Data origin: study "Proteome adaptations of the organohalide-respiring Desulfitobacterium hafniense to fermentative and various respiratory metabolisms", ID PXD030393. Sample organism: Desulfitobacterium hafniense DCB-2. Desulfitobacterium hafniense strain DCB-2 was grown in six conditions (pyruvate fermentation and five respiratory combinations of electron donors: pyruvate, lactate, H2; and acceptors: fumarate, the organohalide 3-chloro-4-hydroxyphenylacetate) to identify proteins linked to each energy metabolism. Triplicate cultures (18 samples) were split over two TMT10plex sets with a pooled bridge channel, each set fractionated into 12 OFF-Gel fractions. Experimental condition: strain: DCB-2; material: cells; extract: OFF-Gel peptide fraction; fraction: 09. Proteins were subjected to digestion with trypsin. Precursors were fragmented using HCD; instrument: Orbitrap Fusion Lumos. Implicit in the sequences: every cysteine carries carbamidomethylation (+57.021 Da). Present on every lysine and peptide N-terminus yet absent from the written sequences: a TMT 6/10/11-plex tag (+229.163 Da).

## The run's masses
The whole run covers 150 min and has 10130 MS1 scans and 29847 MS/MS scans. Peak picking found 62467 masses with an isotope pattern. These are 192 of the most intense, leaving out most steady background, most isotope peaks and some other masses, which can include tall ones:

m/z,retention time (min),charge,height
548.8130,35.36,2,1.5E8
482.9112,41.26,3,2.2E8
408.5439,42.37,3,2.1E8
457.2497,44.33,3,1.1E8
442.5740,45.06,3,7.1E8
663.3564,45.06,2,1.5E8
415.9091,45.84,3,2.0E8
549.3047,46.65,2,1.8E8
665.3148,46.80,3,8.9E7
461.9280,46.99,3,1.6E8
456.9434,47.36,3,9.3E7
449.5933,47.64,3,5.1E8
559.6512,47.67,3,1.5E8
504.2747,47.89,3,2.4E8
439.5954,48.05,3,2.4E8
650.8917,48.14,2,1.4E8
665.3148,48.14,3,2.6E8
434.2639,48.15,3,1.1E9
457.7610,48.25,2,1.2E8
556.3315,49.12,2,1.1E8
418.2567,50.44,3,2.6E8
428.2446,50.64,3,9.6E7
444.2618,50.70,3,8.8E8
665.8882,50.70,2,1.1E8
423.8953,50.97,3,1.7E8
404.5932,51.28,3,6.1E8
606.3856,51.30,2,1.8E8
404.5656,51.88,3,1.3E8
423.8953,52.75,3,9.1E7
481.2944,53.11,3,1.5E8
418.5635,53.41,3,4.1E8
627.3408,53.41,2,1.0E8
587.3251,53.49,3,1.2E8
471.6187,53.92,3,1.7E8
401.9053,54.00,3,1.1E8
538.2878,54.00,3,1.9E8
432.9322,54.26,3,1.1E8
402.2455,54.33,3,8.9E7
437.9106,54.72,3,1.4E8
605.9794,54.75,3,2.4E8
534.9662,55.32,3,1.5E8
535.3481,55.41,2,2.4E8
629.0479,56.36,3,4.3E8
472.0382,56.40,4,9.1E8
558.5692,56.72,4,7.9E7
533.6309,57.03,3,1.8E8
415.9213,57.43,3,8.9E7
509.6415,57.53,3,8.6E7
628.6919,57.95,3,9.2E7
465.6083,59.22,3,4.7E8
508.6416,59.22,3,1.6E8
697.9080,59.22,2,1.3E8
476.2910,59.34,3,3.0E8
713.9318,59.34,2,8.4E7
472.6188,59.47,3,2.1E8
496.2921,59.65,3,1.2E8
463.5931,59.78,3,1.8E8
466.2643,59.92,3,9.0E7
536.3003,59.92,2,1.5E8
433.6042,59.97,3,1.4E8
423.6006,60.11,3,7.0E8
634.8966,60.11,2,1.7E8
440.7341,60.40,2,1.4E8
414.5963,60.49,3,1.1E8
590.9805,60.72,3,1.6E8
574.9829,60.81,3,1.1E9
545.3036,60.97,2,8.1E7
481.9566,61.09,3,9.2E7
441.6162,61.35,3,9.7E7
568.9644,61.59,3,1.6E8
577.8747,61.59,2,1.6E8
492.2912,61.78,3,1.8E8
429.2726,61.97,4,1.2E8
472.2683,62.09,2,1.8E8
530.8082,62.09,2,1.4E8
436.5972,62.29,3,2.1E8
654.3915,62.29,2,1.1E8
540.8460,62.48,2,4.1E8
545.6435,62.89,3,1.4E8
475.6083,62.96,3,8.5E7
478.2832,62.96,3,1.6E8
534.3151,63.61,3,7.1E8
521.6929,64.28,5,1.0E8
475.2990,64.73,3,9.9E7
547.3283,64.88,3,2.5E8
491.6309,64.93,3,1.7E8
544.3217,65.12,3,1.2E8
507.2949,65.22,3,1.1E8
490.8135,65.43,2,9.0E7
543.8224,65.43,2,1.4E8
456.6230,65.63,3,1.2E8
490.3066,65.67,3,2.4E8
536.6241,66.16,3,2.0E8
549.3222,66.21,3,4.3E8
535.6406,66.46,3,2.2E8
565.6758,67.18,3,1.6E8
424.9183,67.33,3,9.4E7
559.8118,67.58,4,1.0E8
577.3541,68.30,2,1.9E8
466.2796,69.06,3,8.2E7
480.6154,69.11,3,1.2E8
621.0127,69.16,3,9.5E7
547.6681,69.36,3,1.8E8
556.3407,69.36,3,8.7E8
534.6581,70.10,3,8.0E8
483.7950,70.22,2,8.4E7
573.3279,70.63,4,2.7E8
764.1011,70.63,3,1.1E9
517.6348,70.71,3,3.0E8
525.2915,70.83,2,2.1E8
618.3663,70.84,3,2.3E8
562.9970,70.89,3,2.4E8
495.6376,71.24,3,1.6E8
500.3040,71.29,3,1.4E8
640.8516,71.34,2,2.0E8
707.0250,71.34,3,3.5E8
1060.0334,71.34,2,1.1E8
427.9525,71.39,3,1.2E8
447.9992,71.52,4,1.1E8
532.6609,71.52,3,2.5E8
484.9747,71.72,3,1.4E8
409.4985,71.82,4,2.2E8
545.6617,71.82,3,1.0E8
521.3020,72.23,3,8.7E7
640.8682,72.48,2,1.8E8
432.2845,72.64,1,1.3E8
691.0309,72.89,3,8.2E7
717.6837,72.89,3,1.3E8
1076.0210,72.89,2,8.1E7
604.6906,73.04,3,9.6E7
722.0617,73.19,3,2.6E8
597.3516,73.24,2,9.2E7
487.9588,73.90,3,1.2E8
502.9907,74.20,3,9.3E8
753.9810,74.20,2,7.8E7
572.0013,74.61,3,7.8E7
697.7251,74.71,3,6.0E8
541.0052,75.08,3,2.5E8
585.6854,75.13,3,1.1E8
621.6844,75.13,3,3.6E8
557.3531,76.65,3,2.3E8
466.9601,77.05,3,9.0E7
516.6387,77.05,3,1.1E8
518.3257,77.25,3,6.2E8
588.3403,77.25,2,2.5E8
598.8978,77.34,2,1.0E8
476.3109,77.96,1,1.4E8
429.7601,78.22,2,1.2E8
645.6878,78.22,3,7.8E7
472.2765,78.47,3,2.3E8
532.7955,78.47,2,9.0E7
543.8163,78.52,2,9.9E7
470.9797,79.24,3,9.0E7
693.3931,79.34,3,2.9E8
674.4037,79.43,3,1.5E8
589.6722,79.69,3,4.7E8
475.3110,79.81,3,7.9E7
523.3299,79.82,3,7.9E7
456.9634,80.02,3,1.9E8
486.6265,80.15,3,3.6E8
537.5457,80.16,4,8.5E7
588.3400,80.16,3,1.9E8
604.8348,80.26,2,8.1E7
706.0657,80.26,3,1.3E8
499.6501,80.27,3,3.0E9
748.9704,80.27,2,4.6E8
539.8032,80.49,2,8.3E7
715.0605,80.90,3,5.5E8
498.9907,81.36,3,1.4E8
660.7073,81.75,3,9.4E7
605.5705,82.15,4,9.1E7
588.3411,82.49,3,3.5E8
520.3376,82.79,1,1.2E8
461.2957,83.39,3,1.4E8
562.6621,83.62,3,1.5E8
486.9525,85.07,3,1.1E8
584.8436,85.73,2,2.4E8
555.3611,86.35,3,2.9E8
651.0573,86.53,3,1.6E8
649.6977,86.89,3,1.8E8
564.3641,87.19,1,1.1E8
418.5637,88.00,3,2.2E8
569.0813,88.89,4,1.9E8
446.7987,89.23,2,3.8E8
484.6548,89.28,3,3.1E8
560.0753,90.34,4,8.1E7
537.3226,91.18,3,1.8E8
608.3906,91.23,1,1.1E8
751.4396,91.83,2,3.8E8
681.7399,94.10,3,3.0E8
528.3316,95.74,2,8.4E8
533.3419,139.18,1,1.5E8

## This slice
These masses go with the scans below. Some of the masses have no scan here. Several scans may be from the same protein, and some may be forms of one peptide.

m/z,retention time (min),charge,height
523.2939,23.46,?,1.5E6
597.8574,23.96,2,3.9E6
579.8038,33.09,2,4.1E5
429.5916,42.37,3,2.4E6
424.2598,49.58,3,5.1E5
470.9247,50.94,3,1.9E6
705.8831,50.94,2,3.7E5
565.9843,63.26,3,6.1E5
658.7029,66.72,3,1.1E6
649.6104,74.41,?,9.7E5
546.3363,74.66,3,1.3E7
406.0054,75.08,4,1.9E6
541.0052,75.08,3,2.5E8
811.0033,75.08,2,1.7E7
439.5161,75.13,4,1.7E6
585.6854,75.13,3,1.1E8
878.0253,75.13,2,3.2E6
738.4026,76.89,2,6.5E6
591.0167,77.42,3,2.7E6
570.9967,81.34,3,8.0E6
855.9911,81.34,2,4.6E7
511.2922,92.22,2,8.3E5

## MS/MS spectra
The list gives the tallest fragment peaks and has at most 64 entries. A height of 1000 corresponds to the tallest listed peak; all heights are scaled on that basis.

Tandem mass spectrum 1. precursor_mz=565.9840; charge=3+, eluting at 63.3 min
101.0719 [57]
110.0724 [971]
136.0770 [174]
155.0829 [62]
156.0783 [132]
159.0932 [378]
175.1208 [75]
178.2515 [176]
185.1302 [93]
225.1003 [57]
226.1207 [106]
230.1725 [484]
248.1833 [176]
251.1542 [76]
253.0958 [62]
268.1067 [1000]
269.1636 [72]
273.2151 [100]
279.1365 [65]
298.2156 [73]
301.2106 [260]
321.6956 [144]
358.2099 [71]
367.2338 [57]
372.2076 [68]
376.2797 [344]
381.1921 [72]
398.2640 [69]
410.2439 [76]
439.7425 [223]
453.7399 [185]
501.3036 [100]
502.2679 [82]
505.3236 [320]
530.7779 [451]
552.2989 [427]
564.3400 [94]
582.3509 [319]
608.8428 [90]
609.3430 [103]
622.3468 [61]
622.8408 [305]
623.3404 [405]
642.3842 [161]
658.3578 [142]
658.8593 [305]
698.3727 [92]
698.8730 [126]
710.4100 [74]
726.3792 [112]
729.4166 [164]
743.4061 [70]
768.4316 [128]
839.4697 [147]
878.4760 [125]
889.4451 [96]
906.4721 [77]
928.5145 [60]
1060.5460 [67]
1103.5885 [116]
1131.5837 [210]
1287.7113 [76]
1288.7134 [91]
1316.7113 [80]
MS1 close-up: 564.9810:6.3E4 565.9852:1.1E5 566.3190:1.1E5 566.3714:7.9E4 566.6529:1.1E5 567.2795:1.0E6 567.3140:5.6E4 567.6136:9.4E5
Candidate peptides: {"APPSWAQSHEK": 0.99}
Source protein: Ig domain protein group 2 domain protein (Dhaf_0685, B8FVW3)
Fragment assignments: immonium Q = 101.0719 | immonium H = 110.0724 | immonium W = 159.0932 | whole tag = 230.1725 | a(1) = 273.2151 | b(1) = 301.2106 | y(3)²⁺ = 321.6956 | y(1) = 376.2797 | b(2) = 398.2640 | y(2) = 505.3236 | b(4)-H2O = 564.3400 | b(4) = 582.3509 | y(3) = 642.3842 | y(10)²⁺ = 698.3727 | y(10)²⁺ iso1 = 698.8730 | y(4) = 729.4166 | b(5) = 768.4316 | b(6) = 839.4697 | y(6) = 928.5145

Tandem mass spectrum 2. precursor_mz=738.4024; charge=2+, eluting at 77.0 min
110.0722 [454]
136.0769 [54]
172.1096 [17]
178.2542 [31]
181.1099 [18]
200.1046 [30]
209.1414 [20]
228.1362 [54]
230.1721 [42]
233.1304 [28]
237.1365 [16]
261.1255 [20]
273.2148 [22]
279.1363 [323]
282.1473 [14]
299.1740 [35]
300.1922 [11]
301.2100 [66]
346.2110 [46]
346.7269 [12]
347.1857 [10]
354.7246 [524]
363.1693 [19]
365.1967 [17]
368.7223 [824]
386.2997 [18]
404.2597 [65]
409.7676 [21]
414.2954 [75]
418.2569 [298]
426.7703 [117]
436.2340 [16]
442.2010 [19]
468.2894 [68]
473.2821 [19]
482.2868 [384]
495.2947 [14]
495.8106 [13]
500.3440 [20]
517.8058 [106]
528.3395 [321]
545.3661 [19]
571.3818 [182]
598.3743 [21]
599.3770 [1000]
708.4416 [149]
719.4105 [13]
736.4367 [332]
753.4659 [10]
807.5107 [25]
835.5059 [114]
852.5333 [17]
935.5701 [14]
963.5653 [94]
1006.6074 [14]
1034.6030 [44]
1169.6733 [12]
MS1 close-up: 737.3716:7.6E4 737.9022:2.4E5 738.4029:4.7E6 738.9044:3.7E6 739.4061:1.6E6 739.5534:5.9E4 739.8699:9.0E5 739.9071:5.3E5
Candidate peptides: {"AINAHVQAYPY": 0.99}
Source protein: Cysteine--tRNA ligase (cysS, B8G1U2)
Fragment assignments: immonium H = 110.0722 | immonium Y = 136.0769 | QA-CO internal = 172.1096 | QA internal = 200.1046 | HV-CO internal = 209.1414 | IN internal = 228.1362 | whole tag = 230.1721 | HV internal = 237.1365 | y(2)-H2O = 261.1255 | a(1) = 273.2148 | y(2) = 279.1363 | INA internal = 299.1740 | b(1) = 301.2100 | QAY internal = 363.1693 | HVQ internal = 365.1967 | b(5)²⁺ = 368.7223 | a(2) = 386.2997 | b(2) = 414.2954 | b(6)²⁺ = 418.2569 | INAH internal = 436.2340 | y(3) = 442.2010 | b(7)-H2O²⁺ = 473.2821 | b(7)²⁺ = 482.2868 | a(3) = 500.3440 | b(8)²⁺ = 517.8058 | b(3) = 528.3395 | a(4) = 571.3818 | b(4) = 599.3770 | a(5) = 708.4416 | b(5)-NH3 = 719.4105 | b(5) = 736.4367 | a(6) = 807.5107 | b(6) = 835.5059 | a(7) = 935.5701 | b(7) = 963.5653 | a(8) = 1006.6074 | b(8) = 1034.6030

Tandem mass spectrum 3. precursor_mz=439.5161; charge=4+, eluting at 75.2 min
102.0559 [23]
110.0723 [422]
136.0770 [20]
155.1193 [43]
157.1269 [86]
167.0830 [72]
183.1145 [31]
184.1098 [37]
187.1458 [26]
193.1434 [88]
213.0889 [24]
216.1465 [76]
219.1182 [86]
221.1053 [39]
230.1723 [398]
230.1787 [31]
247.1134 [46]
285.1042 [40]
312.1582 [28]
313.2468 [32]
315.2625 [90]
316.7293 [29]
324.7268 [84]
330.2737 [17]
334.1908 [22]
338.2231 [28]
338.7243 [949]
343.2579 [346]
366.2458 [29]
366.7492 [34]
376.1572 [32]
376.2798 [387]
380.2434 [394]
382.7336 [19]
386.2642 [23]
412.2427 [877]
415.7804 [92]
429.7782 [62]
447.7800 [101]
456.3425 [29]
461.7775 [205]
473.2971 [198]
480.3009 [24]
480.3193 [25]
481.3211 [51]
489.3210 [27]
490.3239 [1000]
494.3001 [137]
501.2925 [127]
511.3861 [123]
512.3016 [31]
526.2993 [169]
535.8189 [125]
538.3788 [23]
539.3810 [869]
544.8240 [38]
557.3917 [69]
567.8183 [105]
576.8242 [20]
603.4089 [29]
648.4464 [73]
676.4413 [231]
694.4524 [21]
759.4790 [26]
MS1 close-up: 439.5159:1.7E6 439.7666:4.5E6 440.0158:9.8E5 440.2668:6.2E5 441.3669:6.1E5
Candidate peptides: {"IPVHM(ox)VETINK": 0.99}
Source protein: RNA polymerase sigma factor SigA (sigA, B8FTY1)
Fragment assignments: immonium E = 102.0559 | immonium H = 110.0723 | M(ox)V-CO internal = 219.1182 | whole tag = 230.1723 | M(ox)V internal = 247.1134 | HM(ox) internal = 285.1042 | a(1) = 315.2625 | PVH internal = 334.1908 | b(4)²⁺ = 338.7243 | b(1) = 343.2579 | M(ox)VE internal = 376.1572 | y(1) = 376.2798 | b(5)²⁺ = 412.2427 | b(6)²⁺ = 461.7775 | y(2)-NH3 = 473.2971 | y(2) = 490.3239 | a(3) = 511.3861 | b(7)²⁺ = 526.2993 | b(3) = 539.3810 | b(8)-H2O²⁺ = 567.8183 | b(8)²⁺ = 576.8242 | y(3) = 603.4089 | a(4) = 648.4464 | b(4) = 676.4413 | b(5)-CH4SO = 759.4790

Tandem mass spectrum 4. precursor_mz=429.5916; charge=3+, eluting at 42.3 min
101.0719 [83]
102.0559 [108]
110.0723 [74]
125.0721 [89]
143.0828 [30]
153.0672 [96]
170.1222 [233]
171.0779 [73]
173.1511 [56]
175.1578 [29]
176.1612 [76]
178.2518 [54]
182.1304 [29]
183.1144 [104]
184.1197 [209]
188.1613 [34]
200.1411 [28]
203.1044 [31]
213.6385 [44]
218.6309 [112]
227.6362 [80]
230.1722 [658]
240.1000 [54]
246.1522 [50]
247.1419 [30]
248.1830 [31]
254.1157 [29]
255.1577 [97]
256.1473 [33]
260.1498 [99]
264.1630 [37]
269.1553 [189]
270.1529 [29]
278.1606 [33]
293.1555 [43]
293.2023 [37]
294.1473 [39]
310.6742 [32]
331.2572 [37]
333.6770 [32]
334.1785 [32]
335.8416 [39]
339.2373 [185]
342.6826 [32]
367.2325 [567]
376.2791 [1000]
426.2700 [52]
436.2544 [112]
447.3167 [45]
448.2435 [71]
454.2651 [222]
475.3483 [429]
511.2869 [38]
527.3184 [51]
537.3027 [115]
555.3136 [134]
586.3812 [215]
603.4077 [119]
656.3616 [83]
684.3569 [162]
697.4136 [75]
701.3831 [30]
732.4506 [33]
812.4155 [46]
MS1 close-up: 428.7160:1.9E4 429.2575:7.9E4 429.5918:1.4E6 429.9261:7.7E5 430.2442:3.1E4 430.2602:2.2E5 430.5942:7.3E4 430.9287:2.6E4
Candidate peptides: {"HSTEQVK": 0.99}
Source protein: Methyl-accepting chemotaxis sensory transducer (Dhaf_1521, B8FP48)
Fragment assignments: immonium Q = 101.0719 | immonium E = 102.0559 | immonium H = 110.0723 | b(1)²⁺ = 184.1197 | b(2)-H2O²⁺ = 218.6309 | b(2)²⁺ = 227.6362 | whole tag = 230.1722 | b(3)-H2O²⁺ = 269.1553 | b(3)²⁺ = 278.1606 | b(4)-H2O²⁺ = 333.6770 | a(1) = 339.2373 | b(4)²⁺ = 342.6826 | b(1) = 367.2325 | y(1) = 376.2791 | a(2) = 426.2700 | b(2)-H2O = 436.2544 | b(2) = 454.2651 | y(2) = 475.3483 | a(3) = 527.3184 | b(3)-H2O = 537.3027 | b(3) = 555.3136 | y(3)-NH3 = 586.3812 | y(3) = 603.4077 | a(4) = 656.3616 | b(4) = 684.3569 | y(4) = 732.4506 | b(5) = 812.4155

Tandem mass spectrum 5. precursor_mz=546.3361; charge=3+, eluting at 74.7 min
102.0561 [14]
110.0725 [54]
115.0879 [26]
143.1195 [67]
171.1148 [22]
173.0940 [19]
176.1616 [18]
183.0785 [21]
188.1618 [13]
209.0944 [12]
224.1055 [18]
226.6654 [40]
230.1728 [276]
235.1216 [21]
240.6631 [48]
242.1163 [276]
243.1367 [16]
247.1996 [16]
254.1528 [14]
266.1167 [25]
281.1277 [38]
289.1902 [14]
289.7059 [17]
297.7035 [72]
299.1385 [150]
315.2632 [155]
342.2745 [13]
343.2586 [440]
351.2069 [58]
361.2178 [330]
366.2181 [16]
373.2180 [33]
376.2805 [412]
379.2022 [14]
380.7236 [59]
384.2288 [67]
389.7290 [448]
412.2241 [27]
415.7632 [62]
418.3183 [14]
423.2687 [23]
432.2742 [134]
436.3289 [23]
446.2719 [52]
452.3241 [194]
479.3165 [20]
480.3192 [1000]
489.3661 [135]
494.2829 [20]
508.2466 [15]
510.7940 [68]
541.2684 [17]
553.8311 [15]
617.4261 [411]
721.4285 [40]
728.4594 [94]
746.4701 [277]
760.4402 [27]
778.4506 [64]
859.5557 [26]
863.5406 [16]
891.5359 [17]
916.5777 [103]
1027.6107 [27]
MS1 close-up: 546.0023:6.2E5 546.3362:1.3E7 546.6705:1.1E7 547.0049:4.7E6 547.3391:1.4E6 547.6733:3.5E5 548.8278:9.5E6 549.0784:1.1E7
Candidate peptides: {"IHP(ox)QGIEAGLK": 0.70}
Source protein: Precorrin-8X methylmutase CbiC/CobH (Dhaf_1303, B8G241), if the peptide is right
Fragment assignments: immonium E = 102.0561 | immonium H = 110.0725 | GI-CO internal = 143.1195 | GI internal = 171.1148 | whole tag = 230.1728 | b(2)²⁺ = 240.6631 | P(ox)Q internal = 242.1163 | IE internal = 243.1367 | P(ox)QG internal = 299.1385 | a(1) = 315.2632 | b(1) = 343.2586 | b(4)²⁺ = 361.2178 | y(1) = 376.2805 | b(5)-H2O²⁺ = 380.7236 | b(5)²⁺ = 389.7290 | P(ox)QGI internal = 412.2241 | b(6)²⁺ = 446.2719 | a(2) = 452.3241 | b(2) = 480.3192 | y(2) = 489.3661 | b(7)²⁺ = 510.7940 | P(ox)QGIE internal = 541.2684 | y(4) = 617.4261 | b(4) = 721.4285 | y(5)-H2O = 728.4594 | y(5) = 746.4701 | b(5)-H2O = 760.4402 | b(5) = 778.4506 | y(6) = 859.5557 | a(6) = 863.5406 | b(6) = 891.5359 | y(7) = 916.5777 | y(8)-NH3 = 1027.6107

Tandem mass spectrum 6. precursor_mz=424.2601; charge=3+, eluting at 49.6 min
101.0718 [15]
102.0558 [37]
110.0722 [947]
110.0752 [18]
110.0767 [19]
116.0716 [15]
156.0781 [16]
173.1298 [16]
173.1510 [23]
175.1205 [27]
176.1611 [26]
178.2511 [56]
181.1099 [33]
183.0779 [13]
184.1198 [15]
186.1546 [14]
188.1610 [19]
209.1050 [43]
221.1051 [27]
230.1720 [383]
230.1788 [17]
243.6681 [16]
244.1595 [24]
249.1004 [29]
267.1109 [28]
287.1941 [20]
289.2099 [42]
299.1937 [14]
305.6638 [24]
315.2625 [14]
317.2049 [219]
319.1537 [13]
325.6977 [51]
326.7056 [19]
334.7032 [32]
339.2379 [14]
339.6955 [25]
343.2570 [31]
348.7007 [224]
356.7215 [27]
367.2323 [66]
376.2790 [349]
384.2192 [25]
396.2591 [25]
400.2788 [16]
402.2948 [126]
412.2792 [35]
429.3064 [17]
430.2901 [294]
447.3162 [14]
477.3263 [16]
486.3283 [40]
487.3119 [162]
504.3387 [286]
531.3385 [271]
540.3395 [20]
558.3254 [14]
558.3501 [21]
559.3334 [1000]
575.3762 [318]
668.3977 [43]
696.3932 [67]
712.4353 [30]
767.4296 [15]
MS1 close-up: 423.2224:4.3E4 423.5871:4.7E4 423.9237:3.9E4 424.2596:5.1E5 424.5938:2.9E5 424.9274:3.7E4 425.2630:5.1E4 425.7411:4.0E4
Candidate peptides: {"SLEHAQK": 0.99}
Source protein: 3-oxoacyl-[acyl-carrier-protein] synthase 2 (Dhaf_3814, B8FRS0)
Fragment assignments: immonium Q = 101.0718 | immonium E = 102.0558 | immonium H = 110.0722 | HA-CO internal = 181.1099 | HA internal = 209.1050 | whole tag = 230.1720 | y(2)-NH3²⁺ = 244.1595 | EH-H2O internal = 249.1004 | EH internal = 267.1109 | a(1) = 289.2099 | b(1) = 317.2049 | b(4)-H2O²⁺ = 339.6955 | b(4)²⁺ = 348.7007 | y(4)²⁺ = 356.7215 | y(1) = 376.2790 | b(5)²⁺ = 384.2192 | a(2) = 402.2948 | b(2)-H2O = 412.2792 | b(2) = 430.2901 | y(2)-H2O = 486.3283 | y(2)-NH3 = 487.3119 | y(2) = 504.3387 | a(3) = 531.3385 | y(3)-NH3 = 558.3501 | b(3) = 559.3334 | y(3) = 575.3762 | a(4) = 668.3977 | b(4) = 696.3932 | y(4) = 712.4353 | b(5) = 767.4296

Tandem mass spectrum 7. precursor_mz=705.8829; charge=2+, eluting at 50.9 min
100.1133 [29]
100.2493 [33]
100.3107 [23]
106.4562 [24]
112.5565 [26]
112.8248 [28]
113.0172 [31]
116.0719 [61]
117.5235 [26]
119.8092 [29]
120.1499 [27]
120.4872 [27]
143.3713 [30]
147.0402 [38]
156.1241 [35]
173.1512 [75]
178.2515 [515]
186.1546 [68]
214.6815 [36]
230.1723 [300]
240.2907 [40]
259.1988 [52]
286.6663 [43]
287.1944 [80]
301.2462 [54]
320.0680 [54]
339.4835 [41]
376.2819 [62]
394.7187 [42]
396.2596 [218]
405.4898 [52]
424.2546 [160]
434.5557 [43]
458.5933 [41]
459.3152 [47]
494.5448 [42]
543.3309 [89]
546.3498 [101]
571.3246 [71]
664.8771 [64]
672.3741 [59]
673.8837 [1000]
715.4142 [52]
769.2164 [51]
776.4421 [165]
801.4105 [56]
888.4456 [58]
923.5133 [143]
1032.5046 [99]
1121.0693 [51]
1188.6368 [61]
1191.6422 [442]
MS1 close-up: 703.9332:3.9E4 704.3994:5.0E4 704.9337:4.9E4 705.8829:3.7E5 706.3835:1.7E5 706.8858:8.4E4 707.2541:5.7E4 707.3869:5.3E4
Candidate peptides: {"GHFTESM(ox)K": 0.99}
Source protein: serine-type D-Ala-D-Ala carboxypeptidase (Dhaf_3443, B8FPM9)
Fragment assignments: whole tag = 230.1723 | a(1) = 259.1988 | b(1) = 287.1944 | y(1) = 376.2819 | a(2) = 396.2596 | b(2) = 424.2546 | y(2)-CH4SO = 459.3152 | a(3) = 543.3309 | y(3)-CH4SO = 546.3498 | b(3) = 571.3246 | b(4) = 672.3741 | precursor-CH4SO²⁺ = 673.8837 | y(5)-CH4SO = 776.4421 | b(5) = 801.4105 | b(6) = 888.4456 | y(6)-CH4SO = 923.5133

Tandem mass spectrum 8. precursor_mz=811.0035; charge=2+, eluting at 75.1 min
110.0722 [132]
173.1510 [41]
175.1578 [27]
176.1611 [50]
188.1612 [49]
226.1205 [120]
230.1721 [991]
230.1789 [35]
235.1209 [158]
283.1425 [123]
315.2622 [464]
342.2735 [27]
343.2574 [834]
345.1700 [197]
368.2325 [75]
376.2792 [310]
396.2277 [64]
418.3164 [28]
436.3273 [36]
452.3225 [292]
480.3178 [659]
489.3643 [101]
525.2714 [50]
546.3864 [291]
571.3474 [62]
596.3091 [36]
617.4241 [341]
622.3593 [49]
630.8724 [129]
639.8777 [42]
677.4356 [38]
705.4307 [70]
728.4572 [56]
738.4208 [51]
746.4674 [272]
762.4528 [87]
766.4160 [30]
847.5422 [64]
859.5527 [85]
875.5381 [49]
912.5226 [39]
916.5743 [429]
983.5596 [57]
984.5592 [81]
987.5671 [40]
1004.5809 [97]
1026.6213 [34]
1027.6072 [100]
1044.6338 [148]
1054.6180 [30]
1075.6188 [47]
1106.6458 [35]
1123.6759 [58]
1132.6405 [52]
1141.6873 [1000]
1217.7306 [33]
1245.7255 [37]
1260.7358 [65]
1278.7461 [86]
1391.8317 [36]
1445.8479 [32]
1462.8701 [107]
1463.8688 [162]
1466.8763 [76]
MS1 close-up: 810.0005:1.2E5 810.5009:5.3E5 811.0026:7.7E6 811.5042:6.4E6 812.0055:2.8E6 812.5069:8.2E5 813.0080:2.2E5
Candidate peptides: {"IHPQGIEAGLK": 0.99}
Source protein: Precorrin-8X methylmutase CbiC/CobH (Dhaf_1303, B8G241)
Fragment assignments: immonium H = 110.0722 | PQ internal = 226.1205 | whole tag = 230.1721 | HP internal = 235.1209 | PQG internal = 283.1425 | a(1) = 315.2622 | b(1) = 343.2574 | y(1) = 376.2792 | PQGI internal = 396.2277 | a(2) = 452.3225 | b(2) = 480.3178 | y(2) = 489.3643 | PQGIE internal = 525.2714 | y(3) = 546.3864 | y(9)²⁺ = 571.3474 | PQGIEA internal = 596.3091 | y(4) = 617.4241 | y(10)-H2O²⁺ = 630.8724 | y(10)²⁺ = 639.8777 | a(4) = 677.4356 | b(4) = 705.4307 | y(5)-H2O = 728.4572 | y(5) = 746.4674 | b(5) = 762.4528 | a(6) = 847.5422 | y(6) = 859.5527 | b(6) = 875.5381 | y(7) = 916.5743 | b(7) = 1004.5809 | y(8)-H2O = 1026.6213 | y(8)-NH3 = 1027.6072 | y(8) = 1044.6338 | b(8) = 1075.6188 | y(9)-H2O = 1123.6759 | b(9) = 1132.6405 | y(9) = 1141.6873 | a(10) = 1217.7306 | b(10) = 1245.7255 | y(10)-H2O = 1260.7358 | y(10) = 1278.7461

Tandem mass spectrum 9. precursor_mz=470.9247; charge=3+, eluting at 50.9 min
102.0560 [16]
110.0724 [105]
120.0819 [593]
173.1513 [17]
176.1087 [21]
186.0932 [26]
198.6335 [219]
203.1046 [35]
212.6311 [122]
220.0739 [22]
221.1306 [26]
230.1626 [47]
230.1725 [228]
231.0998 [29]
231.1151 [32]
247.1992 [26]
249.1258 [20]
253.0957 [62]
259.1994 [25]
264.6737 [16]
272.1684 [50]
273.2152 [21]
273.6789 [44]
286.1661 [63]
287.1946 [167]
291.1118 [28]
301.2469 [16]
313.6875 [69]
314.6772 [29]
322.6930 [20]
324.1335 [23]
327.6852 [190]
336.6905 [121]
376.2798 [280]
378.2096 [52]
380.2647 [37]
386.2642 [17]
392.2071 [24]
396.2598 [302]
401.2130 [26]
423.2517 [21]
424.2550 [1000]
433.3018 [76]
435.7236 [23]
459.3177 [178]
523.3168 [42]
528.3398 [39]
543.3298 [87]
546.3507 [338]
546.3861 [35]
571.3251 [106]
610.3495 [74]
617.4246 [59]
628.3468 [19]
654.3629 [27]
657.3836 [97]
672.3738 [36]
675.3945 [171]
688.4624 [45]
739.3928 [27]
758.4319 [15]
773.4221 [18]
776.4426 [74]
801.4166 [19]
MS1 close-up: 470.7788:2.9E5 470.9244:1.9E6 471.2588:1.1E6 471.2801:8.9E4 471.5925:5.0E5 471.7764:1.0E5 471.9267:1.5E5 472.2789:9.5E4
The same neutral mass as scan 7, at another charge and at about the same time. The peaks in common include scan 7's b(1), b(2), b(3), b(4), b(5) and y(1).
Candidate peptides: {"GHFTESM(ox)K": 0.99}
Source protein: serine-type D-Ala-D-Ala carboxypeptidase (Dhaf_3443, B8FPM9)
Fragment assignments: immonium E = 102.0560 | immonium H = 110.0724 | immonium F = 120.0819 | TE-CO internal = 203.1046 | b(2)²⁺ = 212.6311 | FT-CO internal = 221.1306 | whole tag = 230.1725 | TE internal = 231.0998 | FT-H2O internal = 231.1151 | FT internal = 249.1258 | a(1) = 259.1994 | b(3)²⁺ = 286.1661 | b(1) = 287.1946 | b(4)-H2O²⁺ = 327.6852 | b(4)²⁺ = 336.6905 | y(1) = 376.2798 | b(5)-H2O²⁺ = 392.2071 | a(2) = 396.2598 | b(5)²⁺ = 401.2130 | b(2) = 424.2550 | b(6)-H2O²⁺ = 435.7236 | y(2)-CH4SO = 459.3177 | y(2) = 523.3168 | a(3) = 543.3298 | y(3)-CH4SO = 546.3507 | b(3) = 571.3251 | y(3) = 610.3495 | b(4)-H2O = 654.3629 | b(4) = 672.3738 | y(4)-CH4SO = 675.3945 | y(4) = 739.3928 | a(5) = 773.4221 | y(5)-CH4SO = 776.4426 | b(5) = 801.4166

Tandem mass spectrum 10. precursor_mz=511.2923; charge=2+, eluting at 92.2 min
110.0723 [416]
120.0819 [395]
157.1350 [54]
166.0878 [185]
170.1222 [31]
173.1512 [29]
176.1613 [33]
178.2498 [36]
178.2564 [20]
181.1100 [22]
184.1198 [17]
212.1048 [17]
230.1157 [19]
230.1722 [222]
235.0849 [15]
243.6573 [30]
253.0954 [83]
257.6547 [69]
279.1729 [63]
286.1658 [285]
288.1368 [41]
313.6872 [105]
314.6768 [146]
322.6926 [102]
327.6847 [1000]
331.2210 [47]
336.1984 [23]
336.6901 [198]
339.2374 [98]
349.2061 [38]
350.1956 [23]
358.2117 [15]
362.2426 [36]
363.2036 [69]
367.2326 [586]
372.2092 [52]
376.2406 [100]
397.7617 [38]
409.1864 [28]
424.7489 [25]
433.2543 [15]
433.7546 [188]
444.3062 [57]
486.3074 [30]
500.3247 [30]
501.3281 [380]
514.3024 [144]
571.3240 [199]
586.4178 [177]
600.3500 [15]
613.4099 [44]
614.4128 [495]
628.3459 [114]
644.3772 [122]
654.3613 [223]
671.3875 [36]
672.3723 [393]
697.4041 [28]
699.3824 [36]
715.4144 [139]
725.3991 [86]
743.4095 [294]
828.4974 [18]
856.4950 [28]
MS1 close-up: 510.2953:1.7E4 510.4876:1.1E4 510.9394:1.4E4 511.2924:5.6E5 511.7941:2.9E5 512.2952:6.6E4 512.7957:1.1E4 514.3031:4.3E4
Candidate peptides: {"HFGTALF": 0.98}
Source protein: Transcriptional regulator, LysR family (Dhaf_1831, B8FQI3)
Fragment assignments: immonium H = 110.0723 | immonium F = 120.0819 | y(1) = 166.0878 | GTA-H2O internal = 212.1048 | GTA internal = 230.1157 | whole tag = 230.1722 | y(2) = 279.1729 | b(4)-H2O²⁺ = 327.6847 | b(4)²⁺ = 336.6901 | a(1) = 339.2374 | b(5)-H2O²⁺ = 363.2036 | b(1) = 367.2326 | b(5)²⁺ = 372.2092 | a(2) = 486.3074 | b(2) = 514.3024 | b(3) = 571.3240 | a(4) = 644.3772 | b(4)-H2O = 654.3613 | b(4) = 672.3723 | a(5) = 715.4144 | b(5)-H2O = 725.3991 | b(5) = 743.4095 | a(6) = 828.4974 | b(6) = 856.4950

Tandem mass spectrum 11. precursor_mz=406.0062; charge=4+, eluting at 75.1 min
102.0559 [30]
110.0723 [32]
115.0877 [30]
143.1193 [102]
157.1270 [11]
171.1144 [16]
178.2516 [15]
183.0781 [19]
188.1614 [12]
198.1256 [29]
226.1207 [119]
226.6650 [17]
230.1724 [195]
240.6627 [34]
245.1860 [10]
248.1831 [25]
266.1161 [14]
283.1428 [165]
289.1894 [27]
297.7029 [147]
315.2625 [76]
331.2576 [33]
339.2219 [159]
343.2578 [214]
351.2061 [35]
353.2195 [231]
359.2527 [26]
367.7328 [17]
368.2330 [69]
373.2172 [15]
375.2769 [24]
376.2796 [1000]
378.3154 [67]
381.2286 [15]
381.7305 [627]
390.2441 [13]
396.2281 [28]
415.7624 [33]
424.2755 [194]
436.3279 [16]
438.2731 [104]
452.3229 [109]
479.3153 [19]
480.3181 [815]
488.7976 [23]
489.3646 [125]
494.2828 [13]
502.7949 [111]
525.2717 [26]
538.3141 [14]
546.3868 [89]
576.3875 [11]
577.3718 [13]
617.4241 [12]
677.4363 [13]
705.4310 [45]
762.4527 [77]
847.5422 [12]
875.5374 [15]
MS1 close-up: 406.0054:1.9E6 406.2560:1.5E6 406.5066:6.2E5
Same neutral mass as scan 8, at another charge and at about the same time. The peaks in common include scan 8's b(2), b(4), b(5), b(6), y(1), y(2), y(3) and y(4).
Candidate peptides: {"IHPQGIEAGLK": 0.99}
Source protein: Precorrin-8X methylmutase CbiC/CobH (Dhaf_1303, B8G241)
Fragment assignments: immonium E = 102.0559 | immonium H = 110.0723 | GI-CO internal = 143.1193 | GI internal = 171.1144 | PQ-CO internal = 198.1256 | PQ internal = 226.1207 | whole tag = 230.1724 | b(2)²⁺ = 240.6627 | y(2)²⁺ = 245.1860 | PQG internal = 283.1428 | b(3)²⁺ = 289.1894 | a(1) = 315.2625 | b(1) = 343.2578 | b(4)²⁺ = 353.2195 | y(1)-NH3 = 359.2527 | b(5)-NH3²⁺ = 373.2172 | y(1) = 376.2796 | b(5)²⁺ = 381.7305 | PQGI internal = 396.2281 | b(6)²⁺ = 438.2731 | a(2) = 452.3229 | b(2) = 480.3181 | y(2) = 489.3646 | b(7)-NH3²⁺ = 494.2828 | b(7)²⁺ = 502.7949 | PQGIE internal = 525.2717 | b(8)²⁺ = 538.3141 | y(3) = 546.3868 | b(3) = 577.3718 | y(4) = 617.4241 | a(4) = 677.4363 | b(4) = 705.4310 | b(5) = 762.4527 | a(6) = 847.5422 | b(6) = 875.5374

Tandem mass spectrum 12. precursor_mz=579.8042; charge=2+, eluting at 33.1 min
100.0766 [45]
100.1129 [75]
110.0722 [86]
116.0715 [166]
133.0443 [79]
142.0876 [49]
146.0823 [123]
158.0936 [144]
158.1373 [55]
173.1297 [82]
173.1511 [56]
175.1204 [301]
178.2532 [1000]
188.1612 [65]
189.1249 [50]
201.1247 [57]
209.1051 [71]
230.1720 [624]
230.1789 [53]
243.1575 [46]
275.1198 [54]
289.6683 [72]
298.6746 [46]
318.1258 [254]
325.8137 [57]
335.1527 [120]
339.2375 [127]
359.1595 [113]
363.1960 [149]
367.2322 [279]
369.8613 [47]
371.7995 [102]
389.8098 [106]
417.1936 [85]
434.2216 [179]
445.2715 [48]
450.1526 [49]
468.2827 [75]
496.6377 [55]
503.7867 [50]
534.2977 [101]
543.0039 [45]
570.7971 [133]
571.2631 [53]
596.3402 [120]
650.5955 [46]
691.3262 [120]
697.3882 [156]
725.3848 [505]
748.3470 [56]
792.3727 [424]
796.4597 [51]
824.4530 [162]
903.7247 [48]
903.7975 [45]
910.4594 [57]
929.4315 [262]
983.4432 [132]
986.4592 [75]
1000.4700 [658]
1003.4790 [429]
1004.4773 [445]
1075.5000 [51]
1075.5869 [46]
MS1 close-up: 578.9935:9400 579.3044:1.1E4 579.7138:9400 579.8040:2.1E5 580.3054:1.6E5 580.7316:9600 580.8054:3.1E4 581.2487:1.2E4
Candidate peptides: {"HTQEVCR": 0.99}
Source protein: Dihydrodipicolinate synthetase (Dhaf_1978, B8FRA3)
Fragment assignments: immonium H = 110.0722 | immonium C(cam) = 133.0443 | y(1)-NH3 = 158.0936 | y(1) = 175.1204 | whole tag = 230.1720 | y(2)-NH3 = 318.1258 | y(2) = 335.1527 | a(1) = 339.2375 | TQE internal = 359.1595 | b(4)²⁺ = 363.1960 | b(1) = 367.2322 | y(3)-NH3 = 417.1936 | y(3) = 434.2216 | b(2) = 468.2827 | precursor-H2O²⁺ = 570.7971 | b(3) = 596.3402 | y(5) = 691.3262 | a(4) = 697.3882 | b(4) = 725.3848 | y(6) = 792.3727 | a(5) = 796.4597 | b(5) = 824.4530

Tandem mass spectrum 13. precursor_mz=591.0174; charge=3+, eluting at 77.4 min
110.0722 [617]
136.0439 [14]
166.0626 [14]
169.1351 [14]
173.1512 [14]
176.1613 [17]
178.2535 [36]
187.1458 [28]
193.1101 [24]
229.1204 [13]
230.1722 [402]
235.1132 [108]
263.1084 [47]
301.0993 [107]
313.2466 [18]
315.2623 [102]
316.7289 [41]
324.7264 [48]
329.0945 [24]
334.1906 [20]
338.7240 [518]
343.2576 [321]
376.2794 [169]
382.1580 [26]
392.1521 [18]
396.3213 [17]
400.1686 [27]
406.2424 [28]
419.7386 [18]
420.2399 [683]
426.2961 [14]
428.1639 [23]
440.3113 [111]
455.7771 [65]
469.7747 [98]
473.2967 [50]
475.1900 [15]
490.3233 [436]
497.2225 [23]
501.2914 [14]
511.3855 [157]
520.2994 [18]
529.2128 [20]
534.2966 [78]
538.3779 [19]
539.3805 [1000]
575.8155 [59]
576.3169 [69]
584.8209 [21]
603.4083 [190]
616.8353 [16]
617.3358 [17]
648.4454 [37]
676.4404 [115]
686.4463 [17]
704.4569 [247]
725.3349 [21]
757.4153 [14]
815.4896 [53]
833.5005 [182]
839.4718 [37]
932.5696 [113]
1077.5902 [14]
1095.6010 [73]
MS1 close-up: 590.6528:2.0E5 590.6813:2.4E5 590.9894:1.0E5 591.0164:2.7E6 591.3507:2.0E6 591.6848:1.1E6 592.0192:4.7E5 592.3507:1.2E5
Against scan 3, the neutral mass is about 16.00 Da heavier. Recurring here: scan 3's b(1), b(3), b(4), b(4)²⁺, y(1), y(2) and y(3). Moved by the same mass, divided by the ion's charge: scan 3's b(5)²⁺ to 420.2399, b(6)²⁺ to 469.7747, b(7)²⁺ to 534.2966, b(8)²⁺ to 584.8209.
Candidate peptides: {"IPVHM(diox)VETINK": 0.90}
Source protein: RNA polymerase sigma factor SigA (sigA, B8FTY1)
Fragment assignments: immonium H = 110.0722 | VE internal = 229.1204 | whole tag = 230.1722 | M(diox)V-CO internal = 235.1132 | M(diox)V internal = 263.1084 | HM(diox) internal = 301.0993 | a(1) = 315.2623 | PVH internal = 334.1906 | b(4)²⁺ = 338.7240 | b(1) = 343.2576 | y(1) = 376.2794 | M(diox)VE internal = 392.1521 | VHM(diox) internal = 400.1686 | b(5)²⁺ = 420.2399 | b(2) = 440.3113 | b(6)²⁺ = 469.7747 | y(2)-NH3 = 473.2967 | y(2) = 490.3233 | PVHM(diox) internal = 497.2225 | a(3) = 511.3855 | HM(diox)VE internal = 529.2128 | b(7)²⁺ = 534.2966 | b(3) = 539.3805 | b(8)-H2O²⁺ = 575.8155 | b(8)-H2O²⁺ iso1 = 576.3169 | b(8)²⁺ = 584.8209 | y(3) = 603.4083 | y(8)²⁺ = 616.8353 | y(8)²⁺ iso1 = 617.3358 | a(4) = 648.4454 | b(4) = 676.4404 | y(4)-H2O = 686.4463 | y(4) = 704.4569 | PVHM(diox)VE internal = 725.3349 | y(5)-H2O = 815.4896 | y(5) = 833.5005 | b(5) = 839.4718 | y(6) = 932.5696 | y(7)-H2O = 1077.5902 | y(7) = 1095.6010

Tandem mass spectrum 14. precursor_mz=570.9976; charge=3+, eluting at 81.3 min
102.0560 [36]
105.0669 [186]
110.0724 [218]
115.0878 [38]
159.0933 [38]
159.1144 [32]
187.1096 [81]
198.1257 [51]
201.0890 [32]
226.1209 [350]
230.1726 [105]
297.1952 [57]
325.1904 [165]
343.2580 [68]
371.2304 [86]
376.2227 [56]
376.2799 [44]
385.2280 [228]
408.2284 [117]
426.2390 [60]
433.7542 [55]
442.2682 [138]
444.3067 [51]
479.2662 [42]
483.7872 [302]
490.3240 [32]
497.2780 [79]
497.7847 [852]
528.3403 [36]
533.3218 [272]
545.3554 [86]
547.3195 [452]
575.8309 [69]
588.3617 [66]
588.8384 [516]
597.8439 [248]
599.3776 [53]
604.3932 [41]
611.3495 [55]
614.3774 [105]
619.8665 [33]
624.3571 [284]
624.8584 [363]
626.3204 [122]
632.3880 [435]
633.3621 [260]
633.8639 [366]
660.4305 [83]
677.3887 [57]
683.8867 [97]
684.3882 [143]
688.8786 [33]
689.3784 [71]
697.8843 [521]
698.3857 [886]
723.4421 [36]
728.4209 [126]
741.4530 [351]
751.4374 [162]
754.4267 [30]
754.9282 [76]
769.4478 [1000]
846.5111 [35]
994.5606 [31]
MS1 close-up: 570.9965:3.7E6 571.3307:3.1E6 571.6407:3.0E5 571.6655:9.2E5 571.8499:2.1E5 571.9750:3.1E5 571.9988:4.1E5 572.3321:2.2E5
Candidate peptides: {"ANIAEHWGLNK": 0.90}
Source protein: Binding-protein-dependent transport systems inner membrane component (Dhaf_2551, B8FV69)
Fragment assignments: immonium E = 102.0560 | immonium H = 110.0724 | immonium W = 159.0933 | whole tag = 230.1726 | y(1) = 376.2799 | y(2) = 490.3240 | b(3) = 528.3403 | b(4) = 599.3776 | y(4) = 660.4305 | b(5) = 728.4209 | y(5) = 846.5111

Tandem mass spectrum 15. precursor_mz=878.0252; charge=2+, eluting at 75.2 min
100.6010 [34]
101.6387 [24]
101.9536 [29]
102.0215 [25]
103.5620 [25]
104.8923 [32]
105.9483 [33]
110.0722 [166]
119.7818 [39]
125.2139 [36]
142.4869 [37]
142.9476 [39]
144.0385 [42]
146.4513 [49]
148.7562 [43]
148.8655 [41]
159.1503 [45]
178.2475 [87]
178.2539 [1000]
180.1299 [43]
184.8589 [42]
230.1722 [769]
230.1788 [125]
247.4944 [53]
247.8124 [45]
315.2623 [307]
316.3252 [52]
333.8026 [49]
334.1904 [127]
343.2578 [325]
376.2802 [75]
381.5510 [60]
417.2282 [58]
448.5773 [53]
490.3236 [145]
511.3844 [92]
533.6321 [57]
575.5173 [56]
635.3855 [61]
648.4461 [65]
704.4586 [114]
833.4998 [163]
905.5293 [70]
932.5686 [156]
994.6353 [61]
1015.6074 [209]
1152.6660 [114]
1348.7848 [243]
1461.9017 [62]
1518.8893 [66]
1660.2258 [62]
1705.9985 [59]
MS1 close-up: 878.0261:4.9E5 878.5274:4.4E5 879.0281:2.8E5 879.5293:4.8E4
The same neutral mass as scan 3, at another charge and at about the same time. The peaks in common include that scan's b(1), y(1) and y(2).
Candidate peptides: {"IPVHM(ox)VETINK": 0.99}
Source protein: RNA polymerase sigma factor SigA (sigA, B8FTY1)
Fragment assignments: immonium H = 110.0722 | whole tag = 230.1722 | a(1) = 315.2623 | PVH internal = 334.1904 | b(1) = 343.2578 | y(1) = 376.2802 | y(2) = 490.3236 | a(3) = 511.3844 | y(4) = 704.4586 | y(5) = 833.4998 | y(6) = 932.5686 | y(7)-CH4SO = 1015.6074 | y(8)-CH4SO = 1152.6660 | y(10)-CH4SO = 1348.7848

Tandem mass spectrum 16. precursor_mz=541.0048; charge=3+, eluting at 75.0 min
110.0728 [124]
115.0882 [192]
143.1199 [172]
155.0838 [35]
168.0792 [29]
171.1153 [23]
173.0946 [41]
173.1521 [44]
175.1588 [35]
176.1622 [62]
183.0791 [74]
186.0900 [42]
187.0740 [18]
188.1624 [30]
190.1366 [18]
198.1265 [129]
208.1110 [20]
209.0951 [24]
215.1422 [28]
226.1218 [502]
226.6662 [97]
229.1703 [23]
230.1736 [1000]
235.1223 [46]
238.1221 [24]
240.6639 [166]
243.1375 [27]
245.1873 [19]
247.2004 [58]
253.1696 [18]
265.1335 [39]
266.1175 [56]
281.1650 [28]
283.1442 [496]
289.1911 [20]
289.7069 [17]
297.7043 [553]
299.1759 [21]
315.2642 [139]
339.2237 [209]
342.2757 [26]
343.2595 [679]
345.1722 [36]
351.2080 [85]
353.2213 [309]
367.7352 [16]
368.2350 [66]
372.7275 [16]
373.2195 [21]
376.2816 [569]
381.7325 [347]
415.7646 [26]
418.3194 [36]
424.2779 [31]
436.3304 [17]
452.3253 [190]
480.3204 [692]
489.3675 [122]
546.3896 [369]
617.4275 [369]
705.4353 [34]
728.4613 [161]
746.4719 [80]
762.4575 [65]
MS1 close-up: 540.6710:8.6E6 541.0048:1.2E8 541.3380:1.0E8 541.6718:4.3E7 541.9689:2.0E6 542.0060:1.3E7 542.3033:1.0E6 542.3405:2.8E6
The same neutral mass as scan 8, in a different charge state and at about the same time. Recurring here: that scan's b(2), b(4), b(5), y(1), y(2), y(3), y(4) and y(5).
Candidate peptides: {"IHPQGIEAGLK": 0.99}
Source protein: Precorrin-8X methylmutase CbiC/CobH (Dhaf_1303, B8G241)
Fragment assignments: immonium H = 110.0728 | GI-CO internal = 143.1199 | GI internal = 171.1153 | QG internal = 186.0900 | PQ-CO internal = 198.1265 | IE-CO internal = 215.1422 | PQ internal = 226.1218 | whole tag = 230.1736 | HP internal = 235.1223 | b(2)²⁺ = 240.6639 | IE internal = 243.1375 | y(2)²⁺ = 245.1873 | PQG internal = 283.1442 | b(3)²⁺ = 289.1911 | QGI internal = 299.1759 | a(1) = 315.2642 | b(1) = 343.2595 | b(4)²⁺ = 353.2213 | b(5)-H2O²⁺ = 372.7275 | b(5)-NH3²⁺ = 373.2195 | y(1) = 376.2816 | b(5)²⁺ = 381.7325 | a(2) = 452.3253 | b(2) = 480.3204 | y(2) = 489.3675 | y(3) = 546.3896 | y(4) = 617.4275 | b(4) = 705.4353 | y(5)-H2O = 728.4613 | y(5) = 746.4719 | b(5) = 762.4575

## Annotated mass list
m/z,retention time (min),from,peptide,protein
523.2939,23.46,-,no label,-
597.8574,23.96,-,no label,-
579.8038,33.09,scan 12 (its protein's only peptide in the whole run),HTQEVCR,Dihydrodipicolinate synthetase (B8FRA3) (rests on one peptide)
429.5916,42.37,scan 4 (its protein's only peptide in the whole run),HSTEQVK,Methyl-accepting chemotaxis sensory transducer (B8FP48) (rests on one peptide)
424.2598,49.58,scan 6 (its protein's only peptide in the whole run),SLEHAQK,3-oxoacyl-[acyl-carrier-protein] synthase 2 (B8FRS0) (rests on one peptide)
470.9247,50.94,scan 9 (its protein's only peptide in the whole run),GHFTESM(ox)K,serine-type D-Ala-D-Ala carboxypeptidase (B8FPM9) (rests on one peptide)
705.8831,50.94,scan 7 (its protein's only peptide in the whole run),GHFTESM(ox)K,serine-type D-Ala-D-Ala carboxypeptidase (B8FPM9) (rests on one peptide)
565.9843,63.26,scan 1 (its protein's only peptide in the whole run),APPSWAQSHEK,Ig domain protein group 2 domain protein (B8FVW3) (rests on one peptide)
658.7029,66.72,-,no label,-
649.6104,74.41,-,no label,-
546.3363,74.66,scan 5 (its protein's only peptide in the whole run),IHP(ox)QGIEAGLK (uncertain),"Precorrin-8X methylmutase CbiC/CobH (B8G241), if the peptide is right (rests on one peptide)"
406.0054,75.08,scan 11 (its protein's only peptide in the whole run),IHPQGIEAGLK,Precorrin-8X methylmutase CbiC/CobH (B8G241) (rests on one peptide)
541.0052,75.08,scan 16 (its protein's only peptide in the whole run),IHPQGIEAGLK,Precorrin-8X methylmutase CbiC/CobH (B8G241) (rests on one peptide)
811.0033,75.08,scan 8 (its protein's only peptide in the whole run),IHPQGIEAGLK,Precorrin-8X methylmutase CbiC/CobH (B8G241) (rests on one peptide)
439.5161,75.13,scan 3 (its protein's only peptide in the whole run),IPVHM(ox)VETINK,sigA (rests on one peptide)
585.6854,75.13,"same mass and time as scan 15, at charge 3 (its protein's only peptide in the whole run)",IPVHM(ox)VETINK,sigA (rests on one peptide)
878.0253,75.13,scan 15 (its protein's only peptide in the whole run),IPVHM(ox)VETINK,sigA (rests on one peptide)
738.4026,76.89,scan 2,AINAHVQAYPY,cysS
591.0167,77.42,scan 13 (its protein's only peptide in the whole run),IPVHM(diox)VETINK,sigA (rests on one peptide)
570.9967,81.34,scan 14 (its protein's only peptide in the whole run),ANIAEHWGLNK,Binding-protein-dependent transport systems inner membrane component (B8FV69) (rests on one peptide)
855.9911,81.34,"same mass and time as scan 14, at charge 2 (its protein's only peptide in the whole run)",ANIAEHWGLNK,Binding-protein-dependent transport systems inner membrane component (B8FV69) (rests on one peptide)
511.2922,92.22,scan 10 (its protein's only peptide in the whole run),HFGTALF,"Transcriptional regulator, LysR family (B8FQI3) (rests on one peptide)"